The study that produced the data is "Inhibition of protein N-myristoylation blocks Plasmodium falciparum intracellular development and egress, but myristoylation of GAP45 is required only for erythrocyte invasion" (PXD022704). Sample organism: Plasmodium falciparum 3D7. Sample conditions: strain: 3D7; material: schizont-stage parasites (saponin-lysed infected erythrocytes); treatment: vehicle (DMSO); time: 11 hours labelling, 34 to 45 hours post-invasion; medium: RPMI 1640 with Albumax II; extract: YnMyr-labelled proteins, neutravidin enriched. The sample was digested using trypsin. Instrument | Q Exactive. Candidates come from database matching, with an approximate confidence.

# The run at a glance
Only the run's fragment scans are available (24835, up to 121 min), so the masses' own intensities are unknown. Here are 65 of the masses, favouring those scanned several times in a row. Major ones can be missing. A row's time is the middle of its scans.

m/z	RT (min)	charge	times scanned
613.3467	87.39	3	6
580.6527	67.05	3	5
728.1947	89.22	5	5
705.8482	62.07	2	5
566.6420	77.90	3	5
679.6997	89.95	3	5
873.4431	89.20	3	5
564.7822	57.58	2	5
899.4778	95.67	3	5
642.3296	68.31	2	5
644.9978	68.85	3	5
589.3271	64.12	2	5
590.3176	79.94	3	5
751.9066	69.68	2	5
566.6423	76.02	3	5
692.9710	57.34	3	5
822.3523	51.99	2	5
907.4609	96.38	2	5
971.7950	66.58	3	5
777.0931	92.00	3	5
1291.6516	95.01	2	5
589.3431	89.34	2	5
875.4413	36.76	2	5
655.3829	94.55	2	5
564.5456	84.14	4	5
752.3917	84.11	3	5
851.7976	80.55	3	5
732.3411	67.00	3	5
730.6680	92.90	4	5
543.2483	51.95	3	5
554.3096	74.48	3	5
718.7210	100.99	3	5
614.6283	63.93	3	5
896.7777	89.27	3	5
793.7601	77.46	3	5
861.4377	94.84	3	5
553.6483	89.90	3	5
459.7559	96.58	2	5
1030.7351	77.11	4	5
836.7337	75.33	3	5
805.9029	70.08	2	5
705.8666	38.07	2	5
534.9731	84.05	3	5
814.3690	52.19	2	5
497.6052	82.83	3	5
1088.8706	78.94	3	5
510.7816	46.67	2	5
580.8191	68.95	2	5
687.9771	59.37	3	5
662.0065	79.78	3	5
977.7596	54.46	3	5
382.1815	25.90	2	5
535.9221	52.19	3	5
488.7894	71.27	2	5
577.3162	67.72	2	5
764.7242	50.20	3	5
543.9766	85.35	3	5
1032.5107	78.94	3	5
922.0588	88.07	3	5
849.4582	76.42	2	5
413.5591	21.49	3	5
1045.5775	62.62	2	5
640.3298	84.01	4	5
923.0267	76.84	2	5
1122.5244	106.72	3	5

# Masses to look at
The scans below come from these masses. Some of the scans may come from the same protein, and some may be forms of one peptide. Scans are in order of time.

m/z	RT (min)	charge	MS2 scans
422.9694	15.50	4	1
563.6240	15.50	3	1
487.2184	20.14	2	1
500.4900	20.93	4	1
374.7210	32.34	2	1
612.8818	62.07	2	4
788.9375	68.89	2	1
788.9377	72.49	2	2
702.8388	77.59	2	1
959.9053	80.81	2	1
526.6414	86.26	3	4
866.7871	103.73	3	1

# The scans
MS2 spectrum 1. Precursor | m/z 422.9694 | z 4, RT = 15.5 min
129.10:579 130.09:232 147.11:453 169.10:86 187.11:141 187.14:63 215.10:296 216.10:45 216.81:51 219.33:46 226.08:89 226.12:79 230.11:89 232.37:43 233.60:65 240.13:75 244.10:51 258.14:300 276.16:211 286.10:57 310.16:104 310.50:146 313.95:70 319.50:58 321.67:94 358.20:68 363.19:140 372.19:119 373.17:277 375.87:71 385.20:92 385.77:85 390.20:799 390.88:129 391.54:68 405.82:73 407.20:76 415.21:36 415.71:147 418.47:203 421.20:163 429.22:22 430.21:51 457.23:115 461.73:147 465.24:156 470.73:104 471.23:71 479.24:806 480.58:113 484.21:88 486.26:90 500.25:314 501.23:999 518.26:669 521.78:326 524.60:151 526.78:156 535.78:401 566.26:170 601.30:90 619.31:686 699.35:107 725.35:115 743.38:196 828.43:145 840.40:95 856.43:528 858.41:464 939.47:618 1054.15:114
Assignment: VDKNRNETLTQNEK (confidence 0.99)
Labelled peaks: 147.11 y1 +K, 276.16 y2 +E, 390.20 y3 +N, 518.26 y4 +Q, 619.31 y5 +T, 310.16 y5(2+), 215.10 b2 +VD, 856.43 b7, 479.24 b8(2+) +T, 535.78 b9(2+) +L, 130.09 y1-NH3, 258.14 y2-H2O, 373.17 y3-NH3, 500.25 y4-H2O, 501.23 y4-NH3, 601.30 y5-H2O, 939.47 b8-H2O, 526.78 b9-H2O(2+), 187.11 a2, 828.43 a7, 418.47 parent-H2O(4+), 230.11 int(TQ)

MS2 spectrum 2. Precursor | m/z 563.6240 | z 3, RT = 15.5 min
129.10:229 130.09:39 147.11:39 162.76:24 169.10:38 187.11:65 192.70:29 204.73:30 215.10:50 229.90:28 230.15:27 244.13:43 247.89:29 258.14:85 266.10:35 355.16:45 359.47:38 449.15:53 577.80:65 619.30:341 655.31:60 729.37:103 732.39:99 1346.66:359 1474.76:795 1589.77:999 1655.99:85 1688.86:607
The same neutral mass as scan 1, at another charge and at about the same time. Shared peaks include that scan's b2, y1 and y5.
Assignment: VDKNRNETLTQNEK (confidence 0.90)
Labelled peaks: 147.11 y1 +K, 619.30 y5, 732.39 y6 +L, 1346.66 y11, 1474.76 y12 +K, 1589.77 y13 +D, 215.10 b2 +VD, 130.09 y1-NH3, 258.14 y2-H2O, 729.37 y12-NH3(2+), 187.11 a2, 1688.86 parent, 244.13 int(DK)

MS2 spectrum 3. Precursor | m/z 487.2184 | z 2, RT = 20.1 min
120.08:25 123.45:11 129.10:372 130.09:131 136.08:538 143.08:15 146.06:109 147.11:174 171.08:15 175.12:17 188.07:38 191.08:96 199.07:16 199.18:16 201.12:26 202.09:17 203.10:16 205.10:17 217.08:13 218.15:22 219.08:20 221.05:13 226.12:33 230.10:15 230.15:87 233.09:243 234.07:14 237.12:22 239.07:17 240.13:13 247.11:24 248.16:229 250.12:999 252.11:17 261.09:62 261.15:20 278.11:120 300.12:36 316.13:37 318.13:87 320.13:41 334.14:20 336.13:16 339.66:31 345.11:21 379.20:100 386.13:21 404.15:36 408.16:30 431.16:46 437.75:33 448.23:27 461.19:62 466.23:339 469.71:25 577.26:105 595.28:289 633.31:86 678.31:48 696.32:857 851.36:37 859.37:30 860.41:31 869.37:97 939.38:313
Assignment: NYTESMTK (confidence 0.99)
Labelled peaks: 147.11 y1 +K, 248.16 y2 +T, 379.20 y3 +M, 466.23 y4 +S, 595.28 y5 +E, 696.32 y6 +T, 859.37 y7 +Y, 278.11 b2 +NY, 129.10 y1-H2O, 130.09 y1-NH3, 230.15 y2-H2O, 448.23 y4-H2O, 577.26 y5-H2O, 678.31 y6-H2O, 339.66 y6-H2O(2+), 261.09 b2-NH3, 250.12 a2, 199.07 int(ES-H2O), 217.08 int(ES), 219.08 int(SM), 300.12 int(TES-H2O), 318.13 int(TES), 320.13 int(SMT), 136.08 imm Y

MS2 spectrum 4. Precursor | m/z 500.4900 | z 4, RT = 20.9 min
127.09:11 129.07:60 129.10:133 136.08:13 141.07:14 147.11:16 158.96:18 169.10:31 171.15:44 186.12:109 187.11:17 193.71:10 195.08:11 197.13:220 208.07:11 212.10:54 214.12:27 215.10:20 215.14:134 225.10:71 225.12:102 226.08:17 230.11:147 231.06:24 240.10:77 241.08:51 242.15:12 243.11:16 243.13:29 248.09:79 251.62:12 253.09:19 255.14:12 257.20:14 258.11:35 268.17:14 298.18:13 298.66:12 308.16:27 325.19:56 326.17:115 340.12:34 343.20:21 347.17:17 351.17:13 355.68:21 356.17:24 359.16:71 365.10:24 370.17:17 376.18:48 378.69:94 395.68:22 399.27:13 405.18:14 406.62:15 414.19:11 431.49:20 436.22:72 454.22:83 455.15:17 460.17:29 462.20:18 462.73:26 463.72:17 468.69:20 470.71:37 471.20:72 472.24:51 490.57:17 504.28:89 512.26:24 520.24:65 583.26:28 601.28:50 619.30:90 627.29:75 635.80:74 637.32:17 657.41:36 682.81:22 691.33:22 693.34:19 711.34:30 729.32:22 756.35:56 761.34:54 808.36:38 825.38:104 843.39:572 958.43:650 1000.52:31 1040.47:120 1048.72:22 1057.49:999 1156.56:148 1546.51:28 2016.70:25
Assignment: ELTQEQNVVDSHDKKND (confidence 0.99)
Labelled peaks: 248.09 y2 +ND, 376.18 y3 +K, 504.28 y4 +K, 619.30 y5 +D, 378.69 y6(2+) +H, 958.43 y8 +DS, 1057.49 y9 +V, 635.80 y11(2+) +NV, 243.13 b2 +EL, 472.24 b4 +TQ, 601.28 b5 +E, 843.39 b7 +QN, 1156.56 b10 +VVD, 231.06 y2-NH3, 359.16 y3-NH3, 370.17 y6-NH3(2+), 470.71 y8-H2O(2+), 471.20 y8-NH3(2+), 1040.47 y9-NH3, 520.24 y9-H2O(2+), 627.29 y11-NH3(2+), 691.33 y12-NH3(2+), 225.12 b2-H2O, 326.17 b3-H2O, 454.22 b4-H2O, 583.26 b5-H2O, 711.34 b6-H2O, 825.38 b7-H2O, 215.14 a2, 186.12 int(NV-CO), 187.11 int(VD-CO), 212.10 int(TQ-H2O), 214.12 int(NV), 215.10 int(VD), 225.10 int(SH), 230.11 int(TQ), 240.10 int(QE-H2O), 243.11 int(QN), 253.09 int(HD), 257.20 int(KK), 258.11 int(QE), 325.19 int(LTQ-H2O), 340.12 int(DSH), 343.20 int(LTQ), 455.15 int(DSHD)

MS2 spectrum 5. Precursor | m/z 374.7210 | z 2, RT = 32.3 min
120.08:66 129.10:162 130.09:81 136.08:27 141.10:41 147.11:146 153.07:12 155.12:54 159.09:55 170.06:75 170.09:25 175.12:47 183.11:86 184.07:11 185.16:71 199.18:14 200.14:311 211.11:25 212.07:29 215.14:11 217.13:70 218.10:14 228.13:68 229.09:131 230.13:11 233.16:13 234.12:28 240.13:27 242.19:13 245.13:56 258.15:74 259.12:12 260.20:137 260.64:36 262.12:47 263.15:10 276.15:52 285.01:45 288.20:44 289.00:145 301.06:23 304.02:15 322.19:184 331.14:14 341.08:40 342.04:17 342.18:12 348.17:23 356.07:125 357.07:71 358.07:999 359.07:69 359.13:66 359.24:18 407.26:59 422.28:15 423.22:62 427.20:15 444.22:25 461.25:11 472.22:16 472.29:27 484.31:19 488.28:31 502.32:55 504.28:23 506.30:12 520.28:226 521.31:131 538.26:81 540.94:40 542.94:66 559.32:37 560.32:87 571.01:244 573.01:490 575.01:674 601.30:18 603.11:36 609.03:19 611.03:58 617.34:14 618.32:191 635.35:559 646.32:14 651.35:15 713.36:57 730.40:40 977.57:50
Assignment: INGGFLK (confidence 0.85)
Labelled peaks: 147.11 y1 +K, 260.20 y2 +L, 407.26 y3 +F, 521.31 y5 +GG, 635.35 y6 +N, 228.13 b2 +IN, 342.18 b4 +GG, 129.10 y1-H2O, 130.09 y1-NH3, 242.19 y2-H2O, 504.28 y5-NH3, 618.32 y6-NH3, 211.11 b2-NH3, 472.22 b5-NH3, 200.14 a2, 229.09 int(NGG), 262.12 int(GGF)

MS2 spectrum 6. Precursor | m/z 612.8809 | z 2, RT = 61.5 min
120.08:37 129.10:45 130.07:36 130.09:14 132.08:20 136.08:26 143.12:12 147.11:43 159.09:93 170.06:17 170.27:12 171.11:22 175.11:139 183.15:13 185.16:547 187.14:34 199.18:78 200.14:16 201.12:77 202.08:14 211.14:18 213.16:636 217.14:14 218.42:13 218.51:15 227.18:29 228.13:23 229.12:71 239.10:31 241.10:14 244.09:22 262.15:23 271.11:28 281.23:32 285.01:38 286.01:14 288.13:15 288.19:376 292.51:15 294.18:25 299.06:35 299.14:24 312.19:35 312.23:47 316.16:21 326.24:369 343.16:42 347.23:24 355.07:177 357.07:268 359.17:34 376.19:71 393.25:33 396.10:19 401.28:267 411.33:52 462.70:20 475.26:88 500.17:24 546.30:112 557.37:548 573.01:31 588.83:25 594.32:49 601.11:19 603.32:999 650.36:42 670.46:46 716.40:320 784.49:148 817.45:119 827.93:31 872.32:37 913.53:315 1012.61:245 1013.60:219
Assignment: VLVENIPLTVK (confidence 0.99)
Labelled peaks: 147.11 y1 +K, 347.23 y3 +TV, 557.37 y5 +PL, 670.46 y6 +I, 784.49 y7 +N, 913.53 y8 +E, 1012.61 y9 +V, 213.16 b2 +VL, 312.23 b3 +V, 129.10 y1-H2O, 130.09 y1-NH3, 185.16 a2, 294.18 int(PLT-H2O), 312.19 int(PLT), 343.16 int(VEN)

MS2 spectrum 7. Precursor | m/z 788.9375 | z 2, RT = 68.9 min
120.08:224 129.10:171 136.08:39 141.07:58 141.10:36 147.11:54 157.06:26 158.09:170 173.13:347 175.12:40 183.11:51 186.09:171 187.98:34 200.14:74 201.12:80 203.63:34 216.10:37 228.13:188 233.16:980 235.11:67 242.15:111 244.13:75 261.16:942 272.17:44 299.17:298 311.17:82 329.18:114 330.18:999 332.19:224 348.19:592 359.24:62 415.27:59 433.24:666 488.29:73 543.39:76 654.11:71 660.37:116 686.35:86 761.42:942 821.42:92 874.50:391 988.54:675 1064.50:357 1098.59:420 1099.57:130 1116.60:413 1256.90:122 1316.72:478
Assignment: IFSIQNITNITANK (confidence 0.99)
Labelled peaks: 147.11 y1 +K, 332.19 y3 +AN, 433.24 y4 +T, 660.37 y6 +NI, 761.42 y7 +T, 874.50 y8 +I, 988.54 y9 +N, 1116.60 y10 +Q, 261.16 b2 +IF, 348.19 b3 +S, 1316.72 b12, 129.10 y1-H2O, 244.13 y2-NH3, 1098.59 y10-H2O, 1099.57 y10-NH3, 330.18 b3-H2O, 686.35 b6-NH3, 233.16 a2, 158.09 int(AN-CO), 173.13 int(SI-CO), 183.11 int(SI-H2O), 186.09 int(AN), 200.14 int(NI-CO), 201.12 int(SI), 216.10 int(TN), 228.13 int(NI), 235.11 int(FS), 242.15 int(IQ), 311.17 int(SIQ-H2O), 329.18 int(SIQ)

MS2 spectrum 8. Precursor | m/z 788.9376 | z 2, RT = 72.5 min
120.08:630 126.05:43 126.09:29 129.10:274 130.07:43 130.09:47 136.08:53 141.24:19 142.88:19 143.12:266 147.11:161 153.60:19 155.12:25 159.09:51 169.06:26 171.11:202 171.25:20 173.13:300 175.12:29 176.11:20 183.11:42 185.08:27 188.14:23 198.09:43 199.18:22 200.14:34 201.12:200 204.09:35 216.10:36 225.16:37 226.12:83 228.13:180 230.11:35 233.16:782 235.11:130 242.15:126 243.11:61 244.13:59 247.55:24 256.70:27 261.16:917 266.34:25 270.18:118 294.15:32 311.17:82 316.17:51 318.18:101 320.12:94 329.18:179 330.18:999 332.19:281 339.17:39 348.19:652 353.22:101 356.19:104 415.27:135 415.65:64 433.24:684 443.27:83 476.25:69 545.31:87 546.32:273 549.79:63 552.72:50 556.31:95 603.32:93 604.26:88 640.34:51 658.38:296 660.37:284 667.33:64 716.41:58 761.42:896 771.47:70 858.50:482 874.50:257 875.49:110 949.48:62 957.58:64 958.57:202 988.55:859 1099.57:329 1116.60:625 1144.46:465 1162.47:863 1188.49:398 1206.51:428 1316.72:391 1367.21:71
Same precursor as scan 7, but 4 min later. Recurring here: that scan's y1, y3, y4, y6, y7, y8, y9 and y10.
Assignment: IFSIQNITNITANK (confidence 0.99)
Labelled peaks: 147.11 y1 +K, 332.19 y3 +AN, 433.24 y4 +T, 660.37 y6 +NI, 761.42 y7 +T, 874.50 y8 +I, 988.55 y9 +N, 1116.60 y10 +Q, 261.16 b2 +IF, 348.19 b3 +S, 1316.72 b12, 129.10 y1-H2O, 130.09 y1-NH3, 244.13 y2-NH3, 1099.57 y10-NH3, 549.79 y10-H2O(2+), 330.18 b3-H2O, 443.27 b4-H2O, 233.16 a2, 173.13 int(SI-CO), 183.11 int(SI-H2O), 198.09 int(TN-H2O), 200.14 int(NI-CO), 201.12 int(SI), 216.10 int(TN), 228.13 int(NI), 235.11 int(FS), 242.15 int(IQ), 243.11 int(QN), 311.17 int(SIQ-H2O), 329.18 int(SIQ), 356.19 int(IQN), 120.08 imm F

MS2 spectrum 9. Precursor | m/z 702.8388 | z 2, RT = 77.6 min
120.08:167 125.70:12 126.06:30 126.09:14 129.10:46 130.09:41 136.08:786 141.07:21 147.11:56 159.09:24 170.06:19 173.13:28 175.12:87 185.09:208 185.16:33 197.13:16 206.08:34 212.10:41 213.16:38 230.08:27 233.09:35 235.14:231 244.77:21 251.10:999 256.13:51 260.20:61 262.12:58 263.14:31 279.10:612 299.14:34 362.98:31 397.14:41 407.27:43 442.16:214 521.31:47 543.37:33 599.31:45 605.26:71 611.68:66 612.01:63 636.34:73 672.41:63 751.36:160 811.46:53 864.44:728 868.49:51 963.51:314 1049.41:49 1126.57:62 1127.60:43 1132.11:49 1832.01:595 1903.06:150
Assignment: DYYVLDDNFLK (confidence 0.99)
Labelled peaks: 147.11 y1 +K, 260.20 y2 +L, 407.27 y3 +F, 521.31 y4 +N, 636.34 y5 +D, 751.36 y6 +D, 864.44 y7 +L, 963.51 y8 +V, 1126.57 y9 +Y, 279.10 b2 +DY, 442.16 b3 +Y, 129.10 y1-H2O, 130.09 y1-NH3, 251.10 a2, 185.16 int(VL-CO), 213.16 int(VL), 230.08 int(DN), 235.14 int(YV-CO), 262.12 int(NF), 263.14 int(YV), 120.08 imm F, 136.08 imm Y

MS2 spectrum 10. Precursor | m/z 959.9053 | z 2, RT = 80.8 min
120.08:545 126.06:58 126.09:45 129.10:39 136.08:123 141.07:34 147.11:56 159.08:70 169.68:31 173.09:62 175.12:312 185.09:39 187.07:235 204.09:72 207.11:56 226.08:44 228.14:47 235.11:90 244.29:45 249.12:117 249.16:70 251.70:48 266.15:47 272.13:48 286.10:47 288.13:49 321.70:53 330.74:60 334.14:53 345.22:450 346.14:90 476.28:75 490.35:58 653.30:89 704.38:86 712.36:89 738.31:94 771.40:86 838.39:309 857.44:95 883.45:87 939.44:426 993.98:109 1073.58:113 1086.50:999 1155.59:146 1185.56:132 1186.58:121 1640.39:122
Assignment: unassigned

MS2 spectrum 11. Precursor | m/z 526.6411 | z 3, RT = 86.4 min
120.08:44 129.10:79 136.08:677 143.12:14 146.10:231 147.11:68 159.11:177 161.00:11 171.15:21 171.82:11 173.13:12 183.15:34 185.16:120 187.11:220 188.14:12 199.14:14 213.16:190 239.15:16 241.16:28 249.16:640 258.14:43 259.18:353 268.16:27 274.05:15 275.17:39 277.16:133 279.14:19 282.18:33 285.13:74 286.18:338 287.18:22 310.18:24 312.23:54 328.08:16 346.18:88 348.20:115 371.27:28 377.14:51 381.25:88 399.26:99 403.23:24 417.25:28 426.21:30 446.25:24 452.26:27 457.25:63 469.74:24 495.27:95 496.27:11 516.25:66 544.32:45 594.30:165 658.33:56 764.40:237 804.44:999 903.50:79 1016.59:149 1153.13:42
Assignment: YLSVVLVPIHFYK (confidence 0.99)
Labelled peaks: 147.11 y1 +K, 310.18 y2 +Y, 457.25 y3 +F, 804.44 y6 +PIH, 903.50 y7 +V, 452.26 y7(2+), 1016.59 y8 +L, 277.16 b2 +YL, 129.10 y1-H2O, 346.18 b3-H2O, 544.32 b5-H2O, 249.16 a2, 159.11 int(SV-CO), 171.15 int(VV-CO), 185.16 int(VL-CO), 187.11 int(SV), 199.14 int(VV), 213.16 int(VL), 268.16 int(SVV-H2O), 285.13 int(HF), 286.18 int(SVV), 312.23 int(VVL), 348.20 int(PIH), 399.26 int(LSVV), 495.27 int(PIHF), 658.33 int(PIHFY), 120.08 imm F, 136.08 imm Y

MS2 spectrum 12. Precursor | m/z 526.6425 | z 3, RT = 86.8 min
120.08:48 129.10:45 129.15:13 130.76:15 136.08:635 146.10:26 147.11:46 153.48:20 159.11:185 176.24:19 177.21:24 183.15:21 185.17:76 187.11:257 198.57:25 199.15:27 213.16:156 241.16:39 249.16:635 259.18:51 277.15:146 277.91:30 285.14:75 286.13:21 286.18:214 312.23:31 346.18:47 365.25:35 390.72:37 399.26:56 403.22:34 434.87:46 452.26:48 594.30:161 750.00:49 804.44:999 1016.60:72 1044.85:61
Same precursor as scan 11 and at about the same time. Recurring here: scan 11's b2, y1, y6, y7(2+) and y8.
Assignment: YLSVVLVPIHFYK (confidence 0.99)
Labelled peaks: 147.11 y1 +K, 594.30 y4 +HFY, 804.44 y6 +PI, 452.26 y7(2+) +V, 1016.60 y8 +L, 277.15 b2 +YL, 129.10 y1-H2O, 346.18 b3-H2O, 249.16 a2, 159.11 int(SV-CO), 185.17 int(VL-CO), 187.11 int(SV), 199.15 int(VV), 213.16 int(VL), 285.14 int(HF), 286.18 int(SVV), 312.23 int(VVL), 399.26 int(LSVV), 120.08 imm F, 136.08 imm Y

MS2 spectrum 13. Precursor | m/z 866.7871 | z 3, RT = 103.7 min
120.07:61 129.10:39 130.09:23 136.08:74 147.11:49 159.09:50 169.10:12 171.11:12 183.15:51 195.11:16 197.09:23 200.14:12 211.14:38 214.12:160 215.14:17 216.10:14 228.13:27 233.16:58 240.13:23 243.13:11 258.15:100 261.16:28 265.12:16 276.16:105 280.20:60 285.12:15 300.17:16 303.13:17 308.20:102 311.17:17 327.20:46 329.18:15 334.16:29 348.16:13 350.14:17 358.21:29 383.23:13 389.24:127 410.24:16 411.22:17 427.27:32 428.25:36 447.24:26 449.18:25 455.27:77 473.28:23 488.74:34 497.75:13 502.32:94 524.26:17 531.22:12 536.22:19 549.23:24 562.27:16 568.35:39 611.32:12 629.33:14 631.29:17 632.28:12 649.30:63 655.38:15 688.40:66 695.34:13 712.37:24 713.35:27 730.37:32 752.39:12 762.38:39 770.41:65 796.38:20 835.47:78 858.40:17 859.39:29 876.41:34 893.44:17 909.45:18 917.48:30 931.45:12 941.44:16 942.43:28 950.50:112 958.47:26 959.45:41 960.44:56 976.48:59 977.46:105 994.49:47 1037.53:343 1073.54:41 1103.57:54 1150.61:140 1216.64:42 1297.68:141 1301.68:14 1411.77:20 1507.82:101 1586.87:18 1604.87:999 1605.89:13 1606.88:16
Assignment: VNLTSNTYTPPIFLSDFWLIEK (confidence 0.99)
Labelled peaks: 147.11 y1 +K, 276.16 y2 +E, 389.24 y3 +I, 502.32 y4 +L, 688.40 y5 +W, 835.47 y6 +F, 950.50 y7 +D, 1037.53 y8 +S, 1150.61 y9 +L, 1297.68 y10 +F, 1507.82 y12 +PI, 1604.87 y13 +P, 214.12 b2 +VN, 327.20 b3 +L, 428.25 b4 +T, 629.33 b6 +SN, 730.37 b7 +T, 893.44 b8 +Y, 994.49 b9 +T, 1301.68 b12 +PPI, 129.10 y1-H2O, 130.09 y1-NH3, 258.15 y2-H2O, 1586.87 y13-H2O, 197.09 b2-NH3, 410.24 b4-H2O, 411.22 b4-NH3, 611.32 b6-H2O, 712.37 b7-H2O, 876.41 b8-NH3, 976.48 b9-H2O, 977.46 b9-NH3, 183.15 int(PI-CO), 195.11 int(PP), 200.14 int(NL-CO), 211.14 int(PI), 215.14 int(LT), 216.10 int(NT), 228.13 int(NL), 233.16 int(IF-CO), 243.13 int(IE), 261.16 int(IF), 265.12 int(TY), 285.12 int(TSN-H2O), 300.17 int(WL), 303.13 int(TSN), 308.20 int(PPI), 311.17 int(NLT-H2O), 329.18 int(NLT), 334.16 int(FW), 350.14 int(SDF), 358.21 int(PIF), 447.24 int(FWL), 449.18 int(DFW), 455.27 int(PPIF), 562.27 int(DFWL), 568.35 int(PPIFL), 655.38 int(PPIFLS), 136.08 imm Y, 159.09 imm W

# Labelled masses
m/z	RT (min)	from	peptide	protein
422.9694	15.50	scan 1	VDKNRNETLTQNEK	CLPTM1 domain-containing protein, putative (Q8IHZ2)
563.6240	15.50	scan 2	VDKNRNETLTQNEK	CLPTM1 domain-containing protein, putative (Q8IHZ2)
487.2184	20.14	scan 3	NYTESMTK	CLPTM1 domain-containing protein, putative (Q8IHZ2)
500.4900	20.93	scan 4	ELTQEQNVVDSHDKKND	CLPTM1 domain-containing protein, putative (Q8IHZ2)
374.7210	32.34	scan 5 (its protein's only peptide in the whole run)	INGGFLK	RNA-binding protein, putative (Q8I4Y7) (rests on one peptide)
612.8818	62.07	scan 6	VLVENIPLTVK	CLPTM1 domain-containing protein, putative (Q8IHZ2)
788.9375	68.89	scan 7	IFSIQNITNITANK	CLPTM1 domain-containing protein, putative (Q8IHZ2)
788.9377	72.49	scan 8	IFSIQNITNITANK	CLPTM1 domain-containing protein, putative (Q8IHZ2)
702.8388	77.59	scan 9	DYYVLDDNFLK	CLPTM1 domain-containing protein, putative (Q8IHZ2)
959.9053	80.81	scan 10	unassigned	-
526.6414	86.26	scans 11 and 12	YLSVVLVPIHFYK	CLPTM1 domain-containing protein, putative (Q8IHZ2)
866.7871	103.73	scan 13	VNLTSNTYTPPIFLSDFWLIEK	CLPTM1 domain-containing protein, putative (Q8IHZ2)

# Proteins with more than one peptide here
- Scans 1, 2, 3, 4, 6, 7, 8, 9, 11, 12 and 13: 8 peptides of CLPTM1 domain-containing protein, putative (PF3D7_1137300, Q8IHZ2). These scans cover residues 146-158, 178-188, 259-291, 387-400, 517-524, 645-658 and 673-689 of its 689 residues.